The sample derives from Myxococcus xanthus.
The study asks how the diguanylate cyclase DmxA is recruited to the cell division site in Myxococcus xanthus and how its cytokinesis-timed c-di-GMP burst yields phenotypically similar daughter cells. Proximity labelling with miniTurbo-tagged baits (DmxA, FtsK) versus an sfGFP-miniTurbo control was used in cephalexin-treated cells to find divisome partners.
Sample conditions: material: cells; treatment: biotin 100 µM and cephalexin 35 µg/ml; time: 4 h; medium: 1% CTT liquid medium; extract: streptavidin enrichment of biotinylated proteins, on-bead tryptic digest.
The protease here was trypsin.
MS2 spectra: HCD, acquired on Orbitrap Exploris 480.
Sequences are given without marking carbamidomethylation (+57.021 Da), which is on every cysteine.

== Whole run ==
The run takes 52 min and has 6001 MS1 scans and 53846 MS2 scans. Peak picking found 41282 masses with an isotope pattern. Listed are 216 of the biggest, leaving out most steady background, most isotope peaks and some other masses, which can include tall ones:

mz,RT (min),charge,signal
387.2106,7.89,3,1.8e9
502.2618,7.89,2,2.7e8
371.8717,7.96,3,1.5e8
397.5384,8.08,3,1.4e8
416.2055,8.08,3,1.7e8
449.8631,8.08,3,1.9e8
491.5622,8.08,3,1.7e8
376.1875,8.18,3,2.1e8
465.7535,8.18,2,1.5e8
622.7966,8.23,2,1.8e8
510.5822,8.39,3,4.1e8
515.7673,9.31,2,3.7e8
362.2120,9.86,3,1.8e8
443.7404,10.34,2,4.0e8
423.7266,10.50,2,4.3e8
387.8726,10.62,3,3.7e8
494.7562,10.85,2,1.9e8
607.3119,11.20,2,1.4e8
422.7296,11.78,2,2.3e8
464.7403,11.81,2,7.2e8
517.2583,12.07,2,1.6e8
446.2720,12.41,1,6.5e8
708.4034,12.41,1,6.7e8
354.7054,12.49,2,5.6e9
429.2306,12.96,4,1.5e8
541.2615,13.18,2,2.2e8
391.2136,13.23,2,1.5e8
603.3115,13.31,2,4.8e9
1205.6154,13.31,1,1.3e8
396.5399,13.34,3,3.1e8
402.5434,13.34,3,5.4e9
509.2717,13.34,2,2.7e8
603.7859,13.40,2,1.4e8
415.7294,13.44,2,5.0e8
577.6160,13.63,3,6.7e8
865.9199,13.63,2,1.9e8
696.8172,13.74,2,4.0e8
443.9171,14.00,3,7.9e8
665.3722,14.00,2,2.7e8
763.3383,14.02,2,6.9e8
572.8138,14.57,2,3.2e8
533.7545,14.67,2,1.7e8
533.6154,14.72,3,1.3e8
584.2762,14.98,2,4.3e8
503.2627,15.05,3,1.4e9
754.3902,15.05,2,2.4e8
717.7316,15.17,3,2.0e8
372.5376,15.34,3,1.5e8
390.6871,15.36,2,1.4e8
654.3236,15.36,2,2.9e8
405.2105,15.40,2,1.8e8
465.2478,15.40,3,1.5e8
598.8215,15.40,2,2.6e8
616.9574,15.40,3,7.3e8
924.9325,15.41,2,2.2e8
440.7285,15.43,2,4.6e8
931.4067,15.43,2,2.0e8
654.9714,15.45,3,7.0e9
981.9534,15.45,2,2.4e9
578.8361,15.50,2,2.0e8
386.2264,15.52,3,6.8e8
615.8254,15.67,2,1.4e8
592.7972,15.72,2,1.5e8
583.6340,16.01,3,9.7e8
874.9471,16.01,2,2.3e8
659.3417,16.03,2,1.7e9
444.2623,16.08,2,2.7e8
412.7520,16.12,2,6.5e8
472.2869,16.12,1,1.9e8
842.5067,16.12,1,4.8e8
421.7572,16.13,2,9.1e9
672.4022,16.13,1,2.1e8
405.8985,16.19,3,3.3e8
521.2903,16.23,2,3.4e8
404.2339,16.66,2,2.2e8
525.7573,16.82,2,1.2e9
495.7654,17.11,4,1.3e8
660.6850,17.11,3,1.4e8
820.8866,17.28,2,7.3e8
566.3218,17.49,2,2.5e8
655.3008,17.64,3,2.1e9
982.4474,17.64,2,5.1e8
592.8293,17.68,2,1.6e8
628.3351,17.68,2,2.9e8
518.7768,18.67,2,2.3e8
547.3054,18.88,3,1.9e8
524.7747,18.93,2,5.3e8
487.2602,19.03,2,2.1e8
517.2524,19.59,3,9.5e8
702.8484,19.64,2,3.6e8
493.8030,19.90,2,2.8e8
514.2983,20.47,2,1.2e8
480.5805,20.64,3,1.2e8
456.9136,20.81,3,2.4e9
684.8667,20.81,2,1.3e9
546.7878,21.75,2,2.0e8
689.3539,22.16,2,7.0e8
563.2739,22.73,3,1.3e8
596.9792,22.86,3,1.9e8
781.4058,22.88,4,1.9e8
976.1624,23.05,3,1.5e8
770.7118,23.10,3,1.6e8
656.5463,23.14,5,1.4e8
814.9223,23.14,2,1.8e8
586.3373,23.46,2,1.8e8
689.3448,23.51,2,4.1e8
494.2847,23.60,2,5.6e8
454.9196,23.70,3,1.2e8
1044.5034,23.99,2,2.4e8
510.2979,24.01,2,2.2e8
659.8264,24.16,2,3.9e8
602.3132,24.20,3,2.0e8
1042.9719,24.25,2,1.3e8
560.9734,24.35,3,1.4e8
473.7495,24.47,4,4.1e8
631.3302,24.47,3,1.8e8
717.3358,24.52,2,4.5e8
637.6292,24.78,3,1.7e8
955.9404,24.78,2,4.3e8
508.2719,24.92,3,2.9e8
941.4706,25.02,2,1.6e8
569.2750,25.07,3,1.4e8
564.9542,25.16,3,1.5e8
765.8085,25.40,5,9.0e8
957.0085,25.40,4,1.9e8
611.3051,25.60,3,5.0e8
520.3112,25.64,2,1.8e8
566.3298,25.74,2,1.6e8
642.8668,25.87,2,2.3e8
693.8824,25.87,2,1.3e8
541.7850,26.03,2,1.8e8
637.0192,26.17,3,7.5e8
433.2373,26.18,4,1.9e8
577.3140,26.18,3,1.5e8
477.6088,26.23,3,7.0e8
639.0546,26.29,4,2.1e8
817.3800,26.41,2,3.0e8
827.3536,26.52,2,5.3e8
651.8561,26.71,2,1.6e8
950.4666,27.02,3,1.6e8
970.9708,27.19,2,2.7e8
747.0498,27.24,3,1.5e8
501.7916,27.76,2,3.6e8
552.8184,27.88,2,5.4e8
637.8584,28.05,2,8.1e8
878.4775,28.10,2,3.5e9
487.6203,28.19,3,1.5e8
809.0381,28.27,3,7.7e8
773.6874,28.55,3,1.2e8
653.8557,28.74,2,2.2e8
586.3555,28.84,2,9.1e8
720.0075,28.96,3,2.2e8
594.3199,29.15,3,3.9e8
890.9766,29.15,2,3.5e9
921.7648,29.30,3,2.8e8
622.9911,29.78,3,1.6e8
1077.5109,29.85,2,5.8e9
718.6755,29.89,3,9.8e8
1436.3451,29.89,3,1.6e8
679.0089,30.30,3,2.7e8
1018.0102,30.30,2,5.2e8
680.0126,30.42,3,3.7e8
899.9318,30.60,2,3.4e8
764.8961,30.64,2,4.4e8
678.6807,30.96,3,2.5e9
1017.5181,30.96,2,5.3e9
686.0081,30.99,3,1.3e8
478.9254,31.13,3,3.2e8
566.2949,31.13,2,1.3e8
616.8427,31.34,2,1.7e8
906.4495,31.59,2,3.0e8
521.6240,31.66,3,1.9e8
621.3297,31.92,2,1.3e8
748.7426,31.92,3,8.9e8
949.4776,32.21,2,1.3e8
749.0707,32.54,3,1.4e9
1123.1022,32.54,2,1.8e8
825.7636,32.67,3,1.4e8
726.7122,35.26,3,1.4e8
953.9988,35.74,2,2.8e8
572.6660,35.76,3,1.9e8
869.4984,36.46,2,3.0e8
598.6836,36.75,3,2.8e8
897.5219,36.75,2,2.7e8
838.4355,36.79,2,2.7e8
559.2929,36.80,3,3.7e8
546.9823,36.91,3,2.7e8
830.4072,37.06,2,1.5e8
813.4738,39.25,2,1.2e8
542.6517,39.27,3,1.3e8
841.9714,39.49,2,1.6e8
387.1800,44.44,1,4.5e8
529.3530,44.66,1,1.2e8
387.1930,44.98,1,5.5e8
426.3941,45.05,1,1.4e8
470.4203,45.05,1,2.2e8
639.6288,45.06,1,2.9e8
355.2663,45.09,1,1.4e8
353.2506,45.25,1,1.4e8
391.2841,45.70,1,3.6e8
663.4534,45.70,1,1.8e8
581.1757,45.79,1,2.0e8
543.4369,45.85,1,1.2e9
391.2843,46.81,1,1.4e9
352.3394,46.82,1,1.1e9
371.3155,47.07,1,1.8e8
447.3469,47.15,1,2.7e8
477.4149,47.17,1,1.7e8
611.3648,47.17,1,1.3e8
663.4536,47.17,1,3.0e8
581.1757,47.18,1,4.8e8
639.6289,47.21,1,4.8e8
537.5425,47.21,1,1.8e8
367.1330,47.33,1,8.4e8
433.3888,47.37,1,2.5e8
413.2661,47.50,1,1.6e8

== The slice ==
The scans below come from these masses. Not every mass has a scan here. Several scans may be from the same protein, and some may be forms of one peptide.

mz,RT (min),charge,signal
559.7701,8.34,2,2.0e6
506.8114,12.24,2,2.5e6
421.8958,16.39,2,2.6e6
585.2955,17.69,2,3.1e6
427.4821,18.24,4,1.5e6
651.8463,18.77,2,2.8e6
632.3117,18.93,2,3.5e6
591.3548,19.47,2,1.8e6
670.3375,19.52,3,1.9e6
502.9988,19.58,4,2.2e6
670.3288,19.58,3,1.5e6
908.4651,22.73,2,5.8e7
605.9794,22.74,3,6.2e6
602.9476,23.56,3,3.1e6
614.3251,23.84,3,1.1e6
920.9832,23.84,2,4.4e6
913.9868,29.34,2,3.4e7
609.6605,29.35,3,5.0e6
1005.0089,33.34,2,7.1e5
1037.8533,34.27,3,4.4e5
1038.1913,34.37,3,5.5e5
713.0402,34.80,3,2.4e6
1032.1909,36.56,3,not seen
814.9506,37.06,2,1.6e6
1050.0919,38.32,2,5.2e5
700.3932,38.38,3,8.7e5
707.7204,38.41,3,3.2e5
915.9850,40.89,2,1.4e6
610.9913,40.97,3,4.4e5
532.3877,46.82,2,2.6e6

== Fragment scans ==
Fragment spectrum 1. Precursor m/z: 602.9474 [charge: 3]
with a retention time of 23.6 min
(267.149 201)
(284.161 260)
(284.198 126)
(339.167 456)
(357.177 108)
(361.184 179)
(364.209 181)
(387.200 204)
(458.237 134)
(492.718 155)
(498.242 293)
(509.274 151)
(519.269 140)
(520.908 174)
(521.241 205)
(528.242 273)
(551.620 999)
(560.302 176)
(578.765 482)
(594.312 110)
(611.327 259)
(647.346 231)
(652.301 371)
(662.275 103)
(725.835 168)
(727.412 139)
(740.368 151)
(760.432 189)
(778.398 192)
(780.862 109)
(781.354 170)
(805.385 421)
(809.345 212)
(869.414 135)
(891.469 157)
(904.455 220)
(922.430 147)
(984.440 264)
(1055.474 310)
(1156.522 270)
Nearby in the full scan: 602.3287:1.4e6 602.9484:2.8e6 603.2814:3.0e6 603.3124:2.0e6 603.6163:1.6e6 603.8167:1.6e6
Interpretation: DVTAHPNYDSFWQAR [about even, 60%]
From: CocE/NonD family hydrolase (HNV28_00995, A0A7Y4ICV5), if the peptide is right
Peak annotations: 528.242 y8-NH3 2+; 560.302 y4; 781.354 b13 2+; 1055.474 y8-NH3

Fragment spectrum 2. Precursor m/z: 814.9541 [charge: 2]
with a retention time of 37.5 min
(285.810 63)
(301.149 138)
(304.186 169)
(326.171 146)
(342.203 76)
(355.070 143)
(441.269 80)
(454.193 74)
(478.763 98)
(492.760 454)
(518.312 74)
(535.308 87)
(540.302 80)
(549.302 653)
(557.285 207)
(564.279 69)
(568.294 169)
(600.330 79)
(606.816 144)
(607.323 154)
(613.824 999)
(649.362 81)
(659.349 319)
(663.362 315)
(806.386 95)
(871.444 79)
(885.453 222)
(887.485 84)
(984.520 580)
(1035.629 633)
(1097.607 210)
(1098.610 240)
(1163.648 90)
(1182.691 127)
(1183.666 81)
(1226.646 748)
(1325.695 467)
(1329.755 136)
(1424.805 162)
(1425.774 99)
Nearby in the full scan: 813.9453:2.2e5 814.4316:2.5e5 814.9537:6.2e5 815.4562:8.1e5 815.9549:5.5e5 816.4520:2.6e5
Interpretation: LREM[+15.9949]IPEVLEVVSV [highly likely, 90%]
From: NifU family protein (MXAN_6021, Q1CZL7)
Peak annotations: 304.186 y3; 326.171 int. PEV; 342.203 int. EVL; 441.269 int. VLEV; 492.760 b8 2+; 540.302 b9-H2O 2+; 549.302 b9 2+; 568.294 int. PEVLE; 613.824 b10 2+; 659.349 b5; 663.362 b11 2+; 885.453 b7; 984.520 b8; 1097.607 b9; 1098.610 b9 13C; 1226.646 b10; 1325.695 b11; 1424.805 b12
Probably mixed in: NSVFFPGGVLPLAVGR [z=2] - 301.149 b3; 806.386 b8; 1035.629 y11; 1182.691 y12

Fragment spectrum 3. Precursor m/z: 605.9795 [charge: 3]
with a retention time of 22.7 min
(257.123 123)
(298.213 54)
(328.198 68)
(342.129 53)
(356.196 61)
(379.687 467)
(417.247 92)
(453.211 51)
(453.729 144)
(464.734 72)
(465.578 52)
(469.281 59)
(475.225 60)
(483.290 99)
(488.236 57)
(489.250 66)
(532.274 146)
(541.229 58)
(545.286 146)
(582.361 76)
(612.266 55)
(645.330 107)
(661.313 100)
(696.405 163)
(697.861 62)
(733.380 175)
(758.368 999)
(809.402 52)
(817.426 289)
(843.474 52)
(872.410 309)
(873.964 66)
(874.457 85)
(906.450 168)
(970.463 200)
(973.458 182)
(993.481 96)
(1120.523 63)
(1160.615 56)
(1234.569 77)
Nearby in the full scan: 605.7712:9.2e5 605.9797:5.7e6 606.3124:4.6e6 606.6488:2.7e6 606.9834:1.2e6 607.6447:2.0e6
Interpretation: LLAGGAVNFTNPEDAQAK [almost certain, 99%]
From: NifU family protein (MXAN_6021, Q1CZL7)
Peak annotations: 257.123 int. AGGA; 298.213 b3; 328.198 y3-H2O; 342.129 int. PED; 379.687 y7 2+; 417.247 y4; 483.290 b6; 532.274 y5; 541.229 int. PEDAQ; 582.361 b7; 612.266 int. PEDAQA; 661.313 y6; 696.405 b8; 758.368 y7; 843.474 b9; 872.410 y8; 973.458 y9; 1120.523 y10; 1234.569 y11

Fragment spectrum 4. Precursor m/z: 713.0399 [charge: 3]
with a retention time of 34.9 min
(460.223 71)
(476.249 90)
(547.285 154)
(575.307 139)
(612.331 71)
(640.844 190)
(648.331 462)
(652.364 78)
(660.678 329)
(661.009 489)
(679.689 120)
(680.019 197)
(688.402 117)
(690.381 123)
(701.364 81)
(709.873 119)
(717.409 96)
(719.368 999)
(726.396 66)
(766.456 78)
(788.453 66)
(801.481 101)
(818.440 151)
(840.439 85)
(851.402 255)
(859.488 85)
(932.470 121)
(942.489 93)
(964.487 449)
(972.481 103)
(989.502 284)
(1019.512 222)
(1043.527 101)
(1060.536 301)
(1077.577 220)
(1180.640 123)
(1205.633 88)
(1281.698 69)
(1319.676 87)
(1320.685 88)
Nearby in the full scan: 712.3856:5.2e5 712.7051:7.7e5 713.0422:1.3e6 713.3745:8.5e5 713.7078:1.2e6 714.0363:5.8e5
Interpretation: KNFQGFELIAGNVATAEATR [almost certain, 99%]
From: Inosine-5'-monophosphate dehydrogenase (guaB, Q1D5W4)
Peak annotations: 476.249 y4; 547.285 y5; 648.331 y6; 701.364 y7-H2O; 709.873 b13 2+; 719.368 y7; 818.440 y8; 851.402 b7; 932.470 y9; 964.487 b8; 972.481 y10-NH3; 989.502 y10; 1043.527 y11-NH3; 1060.536 y11; 1077.577 b9; 1205.633 b11; 1319.676 b12; 1320.685 b12 13C

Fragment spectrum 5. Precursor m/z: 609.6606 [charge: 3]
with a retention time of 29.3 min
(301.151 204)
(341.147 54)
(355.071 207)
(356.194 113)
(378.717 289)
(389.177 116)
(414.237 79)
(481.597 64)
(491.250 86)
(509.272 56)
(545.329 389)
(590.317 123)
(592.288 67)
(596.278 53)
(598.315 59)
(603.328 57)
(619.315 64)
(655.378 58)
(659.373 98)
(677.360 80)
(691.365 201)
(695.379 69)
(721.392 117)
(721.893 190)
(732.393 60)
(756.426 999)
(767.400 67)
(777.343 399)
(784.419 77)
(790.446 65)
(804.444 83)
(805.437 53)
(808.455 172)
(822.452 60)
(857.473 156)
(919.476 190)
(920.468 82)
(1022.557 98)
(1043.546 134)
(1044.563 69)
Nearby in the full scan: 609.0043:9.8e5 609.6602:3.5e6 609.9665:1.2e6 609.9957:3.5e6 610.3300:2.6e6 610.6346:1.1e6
Interpretation: SVNIQLEWTPNPSTLK [almost certain, 99%]
From: NifU family protein (MXAN_6021, Q1CZL7)
Peak annotations: 301.151 b3; 356.194 int. NIQ; 378.717 y7 2+; 414.237 b4; 545.329 y5; 655.378 b6; 659.373 y6; 756.426 y7; 767.400 b7-NH3; 784.419 b7; 857.473 y8; 1043.546 y9

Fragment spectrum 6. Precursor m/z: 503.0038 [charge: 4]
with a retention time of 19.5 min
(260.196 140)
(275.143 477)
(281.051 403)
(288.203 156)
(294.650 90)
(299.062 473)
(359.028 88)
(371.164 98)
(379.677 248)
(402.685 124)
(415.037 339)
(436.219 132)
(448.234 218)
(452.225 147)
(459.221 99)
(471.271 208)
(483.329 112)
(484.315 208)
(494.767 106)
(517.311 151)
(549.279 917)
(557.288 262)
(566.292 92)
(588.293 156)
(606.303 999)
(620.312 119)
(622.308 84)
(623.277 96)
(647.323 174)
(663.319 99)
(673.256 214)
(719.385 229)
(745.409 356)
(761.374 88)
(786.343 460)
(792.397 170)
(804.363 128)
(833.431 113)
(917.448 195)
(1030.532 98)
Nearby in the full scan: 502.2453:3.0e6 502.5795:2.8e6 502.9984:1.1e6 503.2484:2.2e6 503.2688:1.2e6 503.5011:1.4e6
Interpretation: ESHVHDVIITEEAPNYR [highly likely, 90%]
From: Inosine-5'-monophosphate dehydrogenase (guaB, Q1D5W4)
Peak annotations: 275.143 y4 2+; 402.685 b7 2+; 452.225 y3; 549.279 y4; 557.288 b10-H2O 2+; 566.292 b10 2+; 620.312 y5; 804.363 b7; 917.448 b8; 1030.532 b9

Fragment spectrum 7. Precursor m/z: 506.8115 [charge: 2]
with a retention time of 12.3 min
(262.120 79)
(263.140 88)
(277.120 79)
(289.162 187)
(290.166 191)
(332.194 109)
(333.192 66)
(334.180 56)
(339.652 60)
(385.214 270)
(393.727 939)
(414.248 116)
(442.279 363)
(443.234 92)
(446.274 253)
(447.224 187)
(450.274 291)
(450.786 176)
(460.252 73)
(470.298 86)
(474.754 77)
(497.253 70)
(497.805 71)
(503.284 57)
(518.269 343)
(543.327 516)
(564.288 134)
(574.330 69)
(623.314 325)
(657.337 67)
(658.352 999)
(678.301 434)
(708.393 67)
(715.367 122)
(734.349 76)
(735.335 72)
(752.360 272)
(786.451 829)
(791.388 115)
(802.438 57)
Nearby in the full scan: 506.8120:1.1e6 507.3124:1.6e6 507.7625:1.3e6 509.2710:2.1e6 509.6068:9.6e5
Interpretation: LLKDTPAVR [almost certain, 99%]
From: Large ribosomal subunit protein uL30 (rpmD, Q1D757)
Peak annotations: 385.214 y7-NH3 2+; 393.727 y7 2+; 442.279 y4; 450.274 y8 2+; 470.298 b4; 497.805 precursor-H2O 2+; 543.327 y5; 658.352 y6; 786.451 y7
Probably mixed in: GYLCAGASGR [z=2] - 334.180 b3; 518.269 y6; 678.301 y7; 791.388 y8

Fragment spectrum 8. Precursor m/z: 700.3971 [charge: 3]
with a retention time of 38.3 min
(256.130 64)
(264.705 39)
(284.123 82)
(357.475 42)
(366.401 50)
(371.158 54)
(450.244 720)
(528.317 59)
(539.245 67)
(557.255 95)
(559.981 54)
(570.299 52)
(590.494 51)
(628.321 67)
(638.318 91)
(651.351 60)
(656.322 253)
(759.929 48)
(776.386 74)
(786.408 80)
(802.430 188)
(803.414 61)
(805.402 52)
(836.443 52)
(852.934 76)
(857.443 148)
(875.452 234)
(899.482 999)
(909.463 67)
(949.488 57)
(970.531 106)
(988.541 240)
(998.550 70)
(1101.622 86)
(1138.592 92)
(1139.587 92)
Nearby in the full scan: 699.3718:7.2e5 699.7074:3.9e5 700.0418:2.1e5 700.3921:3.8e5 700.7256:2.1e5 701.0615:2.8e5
Interpretation: LALTFDDVLLVPGESSVVPK [highly likely, 90%]
From: Inosine-5'-monophosphate dehydrogenase (guaB, Q1D5W4)
Peak annotations: 284.123 int. PGE; 371.158 int. PGES; 450.244 y9 2+; 528.317 b5-H2O; 557.255 int. PGESSV; 776.386 b7; 802.430 y8; 857.443 b8-H2O; 875.452 b8; 899.482 y9; 970.531 b9-H2O; 988.541 b9; 998.550 y10; 1101.622 b10

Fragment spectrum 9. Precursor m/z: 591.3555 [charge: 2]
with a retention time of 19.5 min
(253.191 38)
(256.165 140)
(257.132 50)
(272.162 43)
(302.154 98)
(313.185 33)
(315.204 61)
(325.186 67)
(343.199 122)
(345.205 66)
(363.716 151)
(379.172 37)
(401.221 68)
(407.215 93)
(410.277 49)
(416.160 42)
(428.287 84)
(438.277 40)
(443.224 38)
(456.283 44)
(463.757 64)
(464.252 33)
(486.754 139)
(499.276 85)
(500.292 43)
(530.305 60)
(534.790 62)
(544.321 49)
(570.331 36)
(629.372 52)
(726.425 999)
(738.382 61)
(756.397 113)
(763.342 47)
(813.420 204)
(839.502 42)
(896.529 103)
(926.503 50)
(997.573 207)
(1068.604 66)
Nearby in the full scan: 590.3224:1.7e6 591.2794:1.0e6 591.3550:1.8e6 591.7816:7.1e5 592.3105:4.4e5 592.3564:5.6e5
Interpretation: IATGLPVAQGVR [almost certain, 99%]
From: OB-fold nucleic acid binding domain protein (MXAN_2808, Q1D8J8)
Peak annotations: 272.162 int. TGL; 315.204 a4; 325.186 b4-H2O; 343.199 b4; 363.716 y7 2+; 428.287 a5; 438.277 b5-H2O; 456.283 b5; 530.305 y5; 629.372 y6; 726.425 y7; 839.502 y8; 896.529 y9; 997.573 y10; 1068.604 y11

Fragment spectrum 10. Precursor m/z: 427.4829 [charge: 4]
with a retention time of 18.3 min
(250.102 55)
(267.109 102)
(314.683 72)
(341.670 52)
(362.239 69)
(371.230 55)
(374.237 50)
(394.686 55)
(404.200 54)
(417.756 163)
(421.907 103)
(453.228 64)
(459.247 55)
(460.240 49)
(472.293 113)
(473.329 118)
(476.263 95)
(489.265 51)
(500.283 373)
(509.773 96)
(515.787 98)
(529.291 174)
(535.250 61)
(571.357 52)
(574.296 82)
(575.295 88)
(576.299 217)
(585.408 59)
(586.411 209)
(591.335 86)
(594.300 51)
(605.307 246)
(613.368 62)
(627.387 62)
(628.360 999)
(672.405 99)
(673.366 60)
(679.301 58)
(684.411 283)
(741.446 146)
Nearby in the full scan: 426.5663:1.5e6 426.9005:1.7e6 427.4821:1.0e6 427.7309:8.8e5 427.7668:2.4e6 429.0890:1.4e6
Interpretation: EAQKHDVPIISDGGIK [highly likely, 90%]
From: Inosine-5'-monophosphate dehydrogenase (guaB, Q1D5W4)
Peak annotations: 374.237 y4; 453.228 b8 2+; 489.265 y5; 509.773 b9 2+; 576.299 y6; 594.300 b5

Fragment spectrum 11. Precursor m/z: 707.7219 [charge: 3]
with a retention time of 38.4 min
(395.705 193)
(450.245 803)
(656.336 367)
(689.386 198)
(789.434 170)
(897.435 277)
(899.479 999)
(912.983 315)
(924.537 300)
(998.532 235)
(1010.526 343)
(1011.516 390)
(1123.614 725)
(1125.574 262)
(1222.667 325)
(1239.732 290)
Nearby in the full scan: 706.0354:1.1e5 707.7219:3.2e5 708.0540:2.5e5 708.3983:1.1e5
Interpretation: LALTFDDVLLVPGESSVVPK with a sodium ion in place of a proton (+21.982 Da); the site is not settled [about even, 40%]
From: Inosine-5'-monophosphate dehydrogenase (guaB, Q1D5W4), if the peptide is right
Peak annotations: 450.245 y9 2+; 897.435 b8; 899.479 y9; 998.532 y10; 1010.526 b9; 1123.614 b10; 1222.667 b11

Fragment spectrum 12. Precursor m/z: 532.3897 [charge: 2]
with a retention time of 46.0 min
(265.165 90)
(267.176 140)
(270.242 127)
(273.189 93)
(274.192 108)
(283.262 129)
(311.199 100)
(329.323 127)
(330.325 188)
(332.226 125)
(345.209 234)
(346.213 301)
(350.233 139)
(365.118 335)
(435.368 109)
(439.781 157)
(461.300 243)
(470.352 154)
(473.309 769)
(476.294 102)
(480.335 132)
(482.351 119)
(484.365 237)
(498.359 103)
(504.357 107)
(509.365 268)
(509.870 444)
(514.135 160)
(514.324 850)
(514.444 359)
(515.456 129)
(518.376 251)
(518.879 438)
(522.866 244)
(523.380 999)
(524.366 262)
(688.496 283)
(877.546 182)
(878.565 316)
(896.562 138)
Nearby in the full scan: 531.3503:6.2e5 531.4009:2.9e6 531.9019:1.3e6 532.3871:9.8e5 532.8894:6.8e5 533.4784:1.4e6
Interpretation: no confident match

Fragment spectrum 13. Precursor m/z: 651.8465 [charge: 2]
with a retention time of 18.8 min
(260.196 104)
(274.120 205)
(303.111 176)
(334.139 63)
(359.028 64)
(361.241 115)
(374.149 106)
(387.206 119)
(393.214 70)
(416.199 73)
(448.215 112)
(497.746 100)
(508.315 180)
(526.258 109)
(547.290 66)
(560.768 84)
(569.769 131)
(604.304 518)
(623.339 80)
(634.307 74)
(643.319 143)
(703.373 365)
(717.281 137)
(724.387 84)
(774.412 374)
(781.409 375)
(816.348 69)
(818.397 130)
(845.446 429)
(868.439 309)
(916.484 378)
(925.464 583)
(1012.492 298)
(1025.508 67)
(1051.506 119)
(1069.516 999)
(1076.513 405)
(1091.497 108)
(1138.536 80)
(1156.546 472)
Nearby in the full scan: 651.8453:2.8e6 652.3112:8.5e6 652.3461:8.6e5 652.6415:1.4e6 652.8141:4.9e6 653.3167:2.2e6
Interpretation: LLCAAAVGVSADR [almost certain, 99%]
From: Inosine-5'-monophosphate dehydrogenase (guaB, Q1D5W4)
Peak annotations: 303.111 int. CAA; 374.149 int. CAAA; 387.206 b3; 416.199 int. LCAA; 448.215 y4; 604.304 y6; 703.373 y7; 774.412 y8; 845.446 y9; 916.484 y10; 1076.513 y11

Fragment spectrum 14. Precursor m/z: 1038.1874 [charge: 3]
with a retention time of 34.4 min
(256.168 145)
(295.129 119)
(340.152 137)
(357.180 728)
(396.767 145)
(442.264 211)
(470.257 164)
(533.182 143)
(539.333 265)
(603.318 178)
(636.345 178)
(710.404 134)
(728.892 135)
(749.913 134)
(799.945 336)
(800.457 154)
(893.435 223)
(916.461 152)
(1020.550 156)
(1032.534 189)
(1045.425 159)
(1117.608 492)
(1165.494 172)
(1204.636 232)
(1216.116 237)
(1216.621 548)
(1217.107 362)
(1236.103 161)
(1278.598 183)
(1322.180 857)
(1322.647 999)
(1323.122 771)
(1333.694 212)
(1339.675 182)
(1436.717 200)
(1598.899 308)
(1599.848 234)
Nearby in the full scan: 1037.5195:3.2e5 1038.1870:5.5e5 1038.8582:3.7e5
Interpretation: ALAAGANTVM[+15.9949]VGSLFAGTEESPGDVILYQGR picked at isotope +2 [about even, 60%]
From: Inosine-5'-monophosphate dehydrogenase (guaB, Q1D5W4), if the peptide is right
Peak annotations: 256.168 b3; 636.345 y5; 916.461 b10; 1020.550 y9; 1117.608 y10; 1204.636 y11; 1333.694 y12

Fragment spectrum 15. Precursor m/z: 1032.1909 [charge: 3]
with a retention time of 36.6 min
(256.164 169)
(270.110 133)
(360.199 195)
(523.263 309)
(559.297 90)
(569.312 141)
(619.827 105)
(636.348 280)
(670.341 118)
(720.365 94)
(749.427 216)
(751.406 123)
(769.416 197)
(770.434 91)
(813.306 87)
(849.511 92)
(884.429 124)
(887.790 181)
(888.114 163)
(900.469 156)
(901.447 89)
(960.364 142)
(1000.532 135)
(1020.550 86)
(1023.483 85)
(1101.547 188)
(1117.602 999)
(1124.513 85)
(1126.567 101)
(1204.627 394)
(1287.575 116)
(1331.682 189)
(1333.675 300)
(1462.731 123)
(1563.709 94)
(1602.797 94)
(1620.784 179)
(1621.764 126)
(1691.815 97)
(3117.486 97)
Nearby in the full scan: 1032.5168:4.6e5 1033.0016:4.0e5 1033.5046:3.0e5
Interpretation: ALAAGANTVMVGSLFAGTEESPGDVILYQGR [almost certain, 99%]
From: Inosine-5'-monophosphate dehydrogenase (guaB, Q1D5W4)
Peak annotations: 256.164 b3; 270.110 int. PGD; 360.199 y3; 523.263 y4; 559.297 y10 2+; 569.312 b7; 636.348 y5; 670.341 b8; 749.427 y6; 751.406 b9-H2O; 769.416 b9; 900.469 b10; 1020.550 y9; 1117.602 y10; 1126.567 b13-NH3; 1204.627 y11; 1333.675 y12; 1462.731 y13; 1602.797 y15-H2O; 1620.784 y15; 1691.815 y16

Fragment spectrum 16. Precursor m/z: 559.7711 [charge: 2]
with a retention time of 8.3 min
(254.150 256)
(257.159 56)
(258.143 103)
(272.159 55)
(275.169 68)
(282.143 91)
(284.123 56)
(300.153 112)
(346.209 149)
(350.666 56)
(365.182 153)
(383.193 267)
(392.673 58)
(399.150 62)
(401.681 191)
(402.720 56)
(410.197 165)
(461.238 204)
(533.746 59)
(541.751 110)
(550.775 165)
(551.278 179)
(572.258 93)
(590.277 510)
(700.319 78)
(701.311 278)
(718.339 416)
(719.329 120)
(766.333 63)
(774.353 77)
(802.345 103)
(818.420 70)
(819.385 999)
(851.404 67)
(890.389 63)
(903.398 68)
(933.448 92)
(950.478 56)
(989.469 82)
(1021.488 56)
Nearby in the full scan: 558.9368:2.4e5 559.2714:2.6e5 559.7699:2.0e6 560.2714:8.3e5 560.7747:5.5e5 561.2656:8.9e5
Interpretation: EGITQEDAQK [almost certain, 99%]
From: Inosine-5'-monophosphate dehydrogenase (guaB, Q1D5W4)
Peak annotations: 257.159 y2-H2O; 258.143 y2-NH3; 272.159 a3; 275.169 y2; 282.143 b3-H2O; 300.153 b3; 346.209 y3; 350.666 y6-H2O 2+; 383.193 b4-H2O; 401.681 y7-NH3 2+; 410.197 y7 2+; 461.238 y4; 590.277 y5; 700.319 y6-H2O; 701.311 y6-NH3; 718.339 y6; 819.385 y7

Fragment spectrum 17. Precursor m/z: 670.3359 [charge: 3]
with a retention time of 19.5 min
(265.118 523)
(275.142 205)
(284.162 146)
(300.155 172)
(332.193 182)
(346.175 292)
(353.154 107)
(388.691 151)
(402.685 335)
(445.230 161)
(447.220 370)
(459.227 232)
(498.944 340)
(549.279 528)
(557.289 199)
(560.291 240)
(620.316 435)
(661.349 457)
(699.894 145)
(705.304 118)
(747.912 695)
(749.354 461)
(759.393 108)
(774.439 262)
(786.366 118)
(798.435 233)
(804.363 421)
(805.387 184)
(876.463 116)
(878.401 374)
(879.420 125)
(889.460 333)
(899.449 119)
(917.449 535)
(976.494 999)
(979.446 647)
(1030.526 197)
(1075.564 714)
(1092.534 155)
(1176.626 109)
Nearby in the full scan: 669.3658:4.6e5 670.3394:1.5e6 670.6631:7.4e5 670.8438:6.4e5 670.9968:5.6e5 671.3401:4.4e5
The same neutral mass as scan 6, at another charge and at about the same time. Shared peaks include scan 6's b7, b7 2+, b8, b9, y4, y4 2+ and y5.
Interpretation: ESHVHDVIITEEAPNYR [highly likely, 90%]
From: Inosine-5'-monophosphate dehydrogenase (guaB, Q1D5W4)
Peak annotations: 275.142 y4 2+; 353.154 b6 2+; 402.685 b7 2+; 459.227 b8 2+; 549.279 y4; 557.289 b10-H2O 2+; 620.316 y5; 749.354 y6; 804.363 b7; 878.401 y7; 917.449 b8; 979.446 y8; 1030.526 b9; 1092.534 y9

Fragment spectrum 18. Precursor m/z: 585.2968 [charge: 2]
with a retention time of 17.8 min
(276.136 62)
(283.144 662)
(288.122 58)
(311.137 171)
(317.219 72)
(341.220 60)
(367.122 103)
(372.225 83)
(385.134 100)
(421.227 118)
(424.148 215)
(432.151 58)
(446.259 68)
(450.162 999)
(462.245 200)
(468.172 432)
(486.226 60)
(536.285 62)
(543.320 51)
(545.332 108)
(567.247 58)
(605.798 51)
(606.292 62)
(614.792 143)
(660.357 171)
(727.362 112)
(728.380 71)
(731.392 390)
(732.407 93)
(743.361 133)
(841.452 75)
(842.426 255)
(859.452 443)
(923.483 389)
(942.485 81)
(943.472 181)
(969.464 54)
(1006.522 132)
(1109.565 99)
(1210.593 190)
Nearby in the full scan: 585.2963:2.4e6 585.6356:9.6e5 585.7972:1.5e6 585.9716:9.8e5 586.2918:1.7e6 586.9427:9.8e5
Interpretation: YFQADVEAVK [almost certain, 99%]
From: Inosine-5'-monophosphate dehydrogenase (guaB, Q1D5W4)
Peak annotations: 283.144 a2; 311.137 b2; 317.219 y3; 421.227 y8-H2O 2+; 446.259 y4; 545.332 y5; 660.357 y6; 731.392 y7; 841.452 y8-H2O; 842.426 y8-NH3; 859.452 y8; 1006.522 y9

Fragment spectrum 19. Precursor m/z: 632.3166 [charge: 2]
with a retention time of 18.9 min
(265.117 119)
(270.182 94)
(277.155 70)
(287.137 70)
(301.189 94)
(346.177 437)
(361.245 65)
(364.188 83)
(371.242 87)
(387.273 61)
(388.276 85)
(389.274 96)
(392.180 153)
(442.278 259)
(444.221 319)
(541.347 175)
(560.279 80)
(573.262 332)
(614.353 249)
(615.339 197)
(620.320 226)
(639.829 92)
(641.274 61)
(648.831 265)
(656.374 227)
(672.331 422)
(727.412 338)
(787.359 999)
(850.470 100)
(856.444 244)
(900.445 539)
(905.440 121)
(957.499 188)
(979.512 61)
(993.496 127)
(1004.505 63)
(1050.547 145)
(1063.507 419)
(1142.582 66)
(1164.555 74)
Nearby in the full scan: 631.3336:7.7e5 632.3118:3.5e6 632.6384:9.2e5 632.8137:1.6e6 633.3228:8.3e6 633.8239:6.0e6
Interpretation: VTYLDVEPDGR [almost certain, 99%]
From: Cysteine desulfurase IscS (iscS, Q1D2G6)
Peak annotations: 265.117 int. TY; 277.155 int. YL; 287.137 y5 2+; 346.177 b3-H2O; 364.188 b3; 392.180 int. YLD; 444.221 y4; 573.262 y5; 672.331 y6; 787.359 y7; 900.445 y8; 1063.507 y9; 1164.555 y10

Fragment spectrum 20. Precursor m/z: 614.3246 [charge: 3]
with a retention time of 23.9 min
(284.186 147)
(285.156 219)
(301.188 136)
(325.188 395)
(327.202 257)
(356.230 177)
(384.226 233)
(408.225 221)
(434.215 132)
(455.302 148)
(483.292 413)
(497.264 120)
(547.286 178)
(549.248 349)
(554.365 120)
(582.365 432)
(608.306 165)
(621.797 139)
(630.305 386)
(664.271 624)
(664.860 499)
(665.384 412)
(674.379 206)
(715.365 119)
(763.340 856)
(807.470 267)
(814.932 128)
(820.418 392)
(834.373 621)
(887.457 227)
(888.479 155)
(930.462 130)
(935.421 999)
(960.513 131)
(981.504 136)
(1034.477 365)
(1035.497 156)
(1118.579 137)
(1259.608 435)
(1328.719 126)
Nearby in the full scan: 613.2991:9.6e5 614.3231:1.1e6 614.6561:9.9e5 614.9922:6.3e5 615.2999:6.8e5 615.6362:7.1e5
Interpretation: VVAGVGVPQVTAVDDCVR [almost certain, 99%]
From: Inosine-5'-monophosphate dehydrogenase (guaB, Q1D5W4)
Peak annotations: 285.156 int. AGVG; 325.188 int. VPQ; 327.202 b4; 434.215 y3; 483.292 b6; 549.248 y4; 554.365 a7; 582.365 b7; 621.797 y11-NH3 2+; 630.305 y11 2+; 664.271 y5; 763.340 y6; 807.470 b9; 834.373 y7; 935.421 y8; 1034.477 y9; 1259.608 y11

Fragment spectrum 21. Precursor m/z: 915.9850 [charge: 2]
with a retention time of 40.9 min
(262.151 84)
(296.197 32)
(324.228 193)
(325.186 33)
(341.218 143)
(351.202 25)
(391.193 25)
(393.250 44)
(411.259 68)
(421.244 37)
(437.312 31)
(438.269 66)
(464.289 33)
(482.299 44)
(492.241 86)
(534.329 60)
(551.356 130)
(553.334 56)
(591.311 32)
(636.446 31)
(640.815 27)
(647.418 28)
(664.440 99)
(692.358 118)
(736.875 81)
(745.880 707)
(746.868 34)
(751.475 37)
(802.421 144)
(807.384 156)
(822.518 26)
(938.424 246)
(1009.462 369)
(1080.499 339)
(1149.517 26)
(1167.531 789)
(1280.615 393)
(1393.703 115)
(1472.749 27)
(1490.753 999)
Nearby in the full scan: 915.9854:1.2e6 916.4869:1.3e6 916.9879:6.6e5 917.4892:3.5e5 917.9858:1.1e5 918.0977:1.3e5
Interpretation: LNIPLLSAAMDTVTESR [almost certain, 99%]
From: Inosine-5'-monophosphate dehydrogenase (guaB, Q1D5W4)
Peak annotations: 262.151 y2; 324.228 int. IPL; 325.186 int. NIP; 341.218 b3; 391.193 y3; 411.259 int. PLLS; 421.244 b4-NH3; 437.312 int. IPLL; 438.269 b4; 482.299 int. PLLSA; 492.241 y4; 534.329 b5-NH3; 551.356 b5; 553.334 int. PLLSAA; 591.311 y5; 636.446 a6; 640.815 y12 2+; 647.418 b6-NH3; 664.440 b6; 692.358 y6; 736.875 y14-H2O 2+; 745.880 y14 2+; 751.475 b7; 802.421 y15 2+; 807.384 y7; 938.424 y8; 1009.462 y9; 1080.499 y10; 1149.517 y11-H2O; 1167.531 y11; 1280.615 y12; 1393.703 y13; 1472.749 y14-H2O; 1490.753 y14

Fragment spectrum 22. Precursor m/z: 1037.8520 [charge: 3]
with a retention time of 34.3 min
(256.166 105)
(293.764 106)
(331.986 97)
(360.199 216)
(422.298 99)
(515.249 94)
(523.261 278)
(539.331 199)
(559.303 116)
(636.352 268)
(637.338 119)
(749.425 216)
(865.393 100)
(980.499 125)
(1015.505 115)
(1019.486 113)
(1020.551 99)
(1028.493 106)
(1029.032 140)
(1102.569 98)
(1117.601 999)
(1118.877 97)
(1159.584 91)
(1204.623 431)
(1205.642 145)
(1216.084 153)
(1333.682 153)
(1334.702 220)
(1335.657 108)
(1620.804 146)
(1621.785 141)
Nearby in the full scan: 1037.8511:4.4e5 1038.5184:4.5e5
Interpretation: ALAAGANTVM[+15.9949]VGSLFAGTEESPGDVILYQGR picked at isotope +1 [highly likely, 85%]
From: Inosine-5'-monophosphate dehydrogenase (guaB, Q1D5W4)
Peak annotations: 256.166 b3; 360.199 y3; 523.261 y4; 559.303 y10 2+; 636.352 y5; 749.425 y6; 1015.505 b11; 1020.551 y9; 1117.601 y10; 1159.584 b13; 1204.623 y11; 1333.682 y12; 1620.804 y15

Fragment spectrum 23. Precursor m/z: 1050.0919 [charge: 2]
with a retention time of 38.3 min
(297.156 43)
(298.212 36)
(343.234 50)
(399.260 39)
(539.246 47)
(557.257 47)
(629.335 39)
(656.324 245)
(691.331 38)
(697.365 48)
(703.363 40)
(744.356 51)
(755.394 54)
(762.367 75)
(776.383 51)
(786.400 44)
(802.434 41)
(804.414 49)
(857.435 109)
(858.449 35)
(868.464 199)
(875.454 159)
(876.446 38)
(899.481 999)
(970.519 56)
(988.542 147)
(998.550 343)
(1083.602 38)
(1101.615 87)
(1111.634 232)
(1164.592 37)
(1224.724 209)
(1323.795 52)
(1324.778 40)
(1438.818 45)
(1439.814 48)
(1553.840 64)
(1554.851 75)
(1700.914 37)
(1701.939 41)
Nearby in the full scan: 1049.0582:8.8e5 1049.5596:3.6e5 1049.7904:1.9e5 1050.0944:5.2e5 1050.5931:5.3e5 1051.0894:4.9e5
The same neutral mass as scan 8, at another charge and at about the same time. The peaks in common include that scan's b7, b8, b9, b10, y8, y9 and y10.
Interpretation: LALTFDDVLLVPGESSVVPK [highly likely, 90%]
From: Inosine-5'-monophosphate dehydrogenase (guaB, Q1D5W4)
Peak annotations: 298.212 b3; 343.234 y3; 399.260 b4; 557.257 int. PGESSV; 776.383 b7; 802.434 y8; 857.435 b8-H2O; 875.454 b8; 899.481 y9; 970.519 b9-H2O; 988.542 b9; 998.550 y10; 1083.602 b10-H2O; 1101.615 b10; 1111.634 y11; 1224.724 y12; 1323.795 y13; 1438.818 y14; 1439.814 y14 13C; 1553.840 y15; 1554.851 y15 13C; 1700.914 y16

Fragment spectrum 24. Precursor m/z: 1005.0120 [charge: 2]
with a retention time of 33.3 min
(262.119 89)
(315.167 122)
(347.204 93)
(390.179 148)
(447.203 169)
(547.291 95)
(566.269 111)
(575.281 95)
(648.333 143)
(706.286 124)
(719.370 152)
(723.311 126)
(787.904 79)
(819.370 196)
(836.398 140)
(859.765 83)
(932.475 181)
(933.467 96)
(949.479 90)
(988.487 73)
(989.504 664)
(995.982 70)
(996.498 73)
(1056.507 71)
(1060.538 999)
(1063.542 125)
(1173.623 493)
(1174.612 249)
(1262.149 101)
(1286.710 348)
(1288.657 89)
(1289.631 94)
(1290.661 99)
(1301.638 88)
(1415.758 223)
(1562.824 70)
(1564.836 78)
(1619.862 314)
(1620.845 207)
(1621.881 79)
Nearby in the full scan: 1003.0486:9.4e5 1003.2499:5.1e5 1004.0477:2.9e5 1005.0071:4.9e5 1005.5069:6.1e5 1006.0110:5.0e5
Against scan 4, the neutral mass is about 128.09 Da lighter. Shared peaks include that scan's y5, y6, y7, y9, y10 and y11. Moved by the same mass: scan 4's b7 to 723.311 (b6 here), b8 to 836.398 (b7 here), b9 to 949.479 (b8 here).
Interpretation: NFQGFELIAGNVATAEATR [almost certain, 99%]
From: Inosine-5'-monophosphate dehydrogenase (guaB, Q1D5W4)
Peak annotations: 262.119 b2; 347.204 y3; 390.179 b3; 447.203 b4; 547.291 y5; 648.333 y6; 706.286 b6-NH3; 719.370 y7; 723.311 b6; 819.370 b7-NH3; 836.398 b7; 932.475 y9; 949.479 b8; 989.504 y10; 996.498 precursor-NH3 2+; 1060.538 y11; 1173.623 y12; 1286.710 y13; 1290.661 b12; 1415.758 y14; 1562.824 y15; 1619.862 y16

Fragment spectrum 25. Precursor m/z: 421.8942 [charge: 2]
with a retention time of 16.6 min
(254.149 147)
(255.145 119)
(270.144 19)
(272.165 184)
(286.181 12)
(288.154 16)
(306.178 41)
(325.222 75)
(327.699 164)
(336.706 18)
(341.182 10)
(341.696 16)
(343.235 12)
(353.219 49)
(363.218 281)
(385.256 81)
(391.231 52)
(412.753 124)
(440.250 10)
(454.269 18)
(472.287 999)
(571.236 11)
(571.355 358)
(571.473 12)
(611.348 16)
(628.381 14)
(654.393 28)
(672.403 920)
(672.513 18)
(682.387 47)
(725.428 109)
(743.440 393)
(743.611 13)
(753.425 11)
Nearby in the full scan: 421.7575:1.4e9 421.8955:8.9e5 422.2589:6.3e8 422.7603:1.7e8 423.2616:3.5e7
Interpretation: no peptide assigned
Some peaks fit a peptide that may have been co-isolated: VATVSLPR [z=2] - 385.256 y3; 472.287 y4; 571.355 y5; 672.403 y6; 743.440 y7

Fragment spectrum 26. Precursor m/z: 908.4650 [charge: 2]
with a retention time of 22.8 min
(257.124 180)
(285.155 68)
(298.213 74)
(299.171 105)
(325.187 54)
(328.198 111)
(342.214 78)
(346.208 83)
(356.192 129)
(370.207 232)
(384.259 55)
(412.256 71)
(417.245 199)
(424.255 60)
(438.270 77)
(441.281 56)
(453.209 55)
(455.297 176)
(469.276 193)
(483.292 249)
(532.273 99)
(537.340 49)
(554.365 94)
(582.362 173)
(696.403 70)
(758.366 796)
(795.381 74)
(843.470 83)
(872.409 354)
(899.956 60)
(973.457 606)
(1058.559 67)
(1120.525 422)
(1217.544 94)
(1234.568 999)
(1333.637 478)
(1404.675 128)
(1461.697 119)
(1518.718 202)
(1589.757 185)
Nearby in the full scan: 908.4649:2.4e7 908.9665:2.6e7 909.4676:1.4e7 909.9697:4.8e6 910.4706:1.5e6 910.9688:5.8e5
The same neutral mass as scan 3, in a different charge state and at about the same time. Recurring here: scan 3's b9, y4, y5, y7, y8, y9, y10 and y11.
Interpretation: LLAGGAVNFTNPEDAQAK [almost certain, 99%]
From: NifU family protein (MXAN_6021, Q1CZL7)
Peak annotations: 257.124 int. AGGA; 285.155 int. AVN; 298.213 b3; 299.171 int. LAGG; 328.198 y3-H2O; 346.208 y3; 384.259 a5; 412.256 b5; 417.245 y4; 455.297 a6; 483.292 b6; 532.273 y5; 554.365 a7; 582.362 b7; 696.403 b8; 758.366 y7; 795.381 y16 2+; 843.470 b9; 872.409 y8; 899.956 precursor-NH3 2+; 973.457 y9; 1058.559 b11; 1120.525 y10; 1217.544 y11-NH3; 1234.568 y11; 1333.637 y12; 1404.675 y13; 1461.697 y14; 1518.718 y15; 1589.757 y16

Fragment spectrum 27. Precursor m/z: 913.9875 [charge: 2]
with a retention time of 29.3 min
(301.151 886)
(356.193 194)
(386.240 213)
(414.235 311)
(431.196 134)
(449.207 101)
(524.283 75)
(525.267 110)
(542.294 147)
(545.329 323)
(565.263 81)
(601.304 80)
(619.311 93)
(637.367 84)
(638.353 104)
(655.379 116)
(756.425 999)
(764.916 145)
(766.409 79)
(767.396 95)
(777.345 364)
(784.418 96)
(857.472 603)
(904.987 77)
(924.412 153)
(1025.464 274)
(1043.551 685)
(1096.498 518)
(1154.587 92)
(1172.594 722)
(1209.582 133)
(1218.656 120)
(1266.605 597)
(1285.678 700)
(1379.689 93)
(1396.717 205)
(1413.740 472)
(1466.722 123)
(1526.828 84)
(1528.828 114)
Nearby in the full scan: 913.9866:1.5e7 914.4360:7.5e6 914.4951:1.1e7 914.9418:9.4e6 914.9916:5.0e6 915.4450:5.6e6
The same neutral mass as scan 5, at another charge and at about the same time. The peaks in common include scan 5's b3, b4, b6, b7, y5, y7, y8 and y9.
Interpretation: SVNIQLEWTPNPSTLK [almost certain, 99%]
From: NifU family protein (MXAN_6021, Q1CZL7)
Peak annotations: 301.151 b3; 356.193 int. NIQ; 386.240 a4; 414.235 b4; 524.283 b5-H2O; 525.267 b5-NH3; 542.294 b5; 545.329 y5; 637.367 b6-H2O; 638.353 b6-NH3; 655.379 b6; 756.425 y7; 766.409 b7-H2O; 767.396 b7-NH3; 784.418 b7; 857.472 y8; 904.987 precursor-H2O 2+; 1043.551 y9; 1154.587 y10-H2O; 1172.594 y10; 1285.678 y11; 1379.689 b12; 1396.717 y12-NH3; 1413.740 y12; 1466.722 b13; 1526.828 y13
Probably mixed in: ITM[+15.9949]SLGIATFPDSAMEK [z=2] - 449.207 b4; 565.263 y5; 619.311 b6; 777.345 y7; 924.412 y8; 1025.464 y9; 1096.498 y10; 1209.582 y11; 1266.605 y12

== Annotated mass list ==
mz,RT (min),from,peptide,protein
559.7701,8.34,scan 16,EGITQEDAQK,guaB
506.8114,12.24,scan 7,LLKDTPAVR,rpmD
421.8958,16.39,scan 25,unlabelled,-
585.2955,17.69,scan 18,YFQADVEAVK,guaB
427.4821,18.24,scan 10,EAQKHDVPIISDGGIK,guaB
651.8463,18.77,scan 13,LLCAAAVGVSADR,guaB
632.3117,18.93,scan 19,VTYLDVEPDGR,iscS
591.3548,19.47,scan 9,IATGLPVAQGVR,OB-fold nucleic acid binding domain protein (Q1D8J8)
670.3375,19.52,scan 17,ESHVHDVIITEEAPNYR,guaB
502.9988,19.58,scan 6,ESHVHDVIITEEAPNYR,guaB
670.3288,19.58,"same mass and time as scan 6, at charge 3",ESHVHDVIITEEAPNYR,guaB
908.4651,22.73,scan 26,LLAGGAVNFTNPEDAQAK,NifU family protein (Q1CZL7)
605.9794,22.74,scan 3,LLAGGAVNFTNPEDAQAK,NifU family protein (Q1CZL7)
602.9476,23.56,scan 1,DVTAHPNYDSFWQAR (uncertain),"CocE/NonD family hydrolase (A0A7Y4ICV5), if the peptide is right"
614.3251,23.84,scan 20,VVAGVGVPQVTAVDDCVR,guaB
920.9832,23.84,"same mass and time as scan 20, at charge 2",VVAGVGVPQVTAVDDCVR,guaB
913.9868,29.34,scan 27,SVNIQLEWTPNPSTLK,NifU family protein (Q1CZL7)
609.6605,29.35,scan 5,SVNIQLEWTPNPSTLK,NifU family protein (Q1CZL7)
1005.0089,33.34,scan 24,NFQGFELIAGNVATAEATR,guaB
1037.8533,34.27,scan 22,ALAAGANTVM[+15.9949]VGSLFAGTEESPGDVILYQGR picked at isotope +1,guaB
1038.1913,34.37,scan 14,ALAAGANTVM[+15.9949]VGSLFAGTEESPGDVILYQGR picked at isotope +2 (uncertain),"guaB, if the peptide is right"
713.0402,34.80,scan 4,KNFQGFELIAGNVATAEATR,guaB
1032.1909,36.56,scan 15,ALAAGANTVMVGSLFAGTEESPGDVILYQGR,guaB
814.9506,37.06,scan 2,LREM[+15.9949]IPEVLEVVSV,NifU family protein (Q1CZL7)
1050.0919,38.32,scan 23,LALTFDDVLLVPGESSVVPK,guaB
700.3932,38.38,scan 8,LALTFDDVLLVPGESSVVPK,guaB
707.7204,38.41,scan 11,"LALTFDDVLLVPGESSVVPK, carrying a sodium ion in place of a proton (+21.982 Da) at an undetermined site (only a guess)","guaB, if the peptide is right"
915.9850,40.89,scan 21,LNIPLLSAAMDTVTESR,guaB
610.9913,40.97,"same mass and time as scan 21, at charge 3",LNIPLLSAAMDTVTESR,guaB
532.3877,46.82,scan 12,unlabelled,-

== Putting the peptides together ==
- Scans 2, 3, 5, 26 and 27: 3 peptides of NifU family protein (MXAN_6021, Q1CZL7). These scans cover residues 2-17, 24-41 and 175-188 of its 188 residues.
- Scans 4, 6, 8, 10, 13, 15, 16, 17, 18, 20, 21, 22, 23 and 24: 11 peptides of Inosine-5'-monophosphate dehydrogenase (guaB, Q1D5W4). These scans cover residues 8-27, 41-57, 162-171, 216-228, 264-283, 307-340, 348-378, 400-409 and 467-483 of its 485 residues. Scans 11 and 14 may belong here too.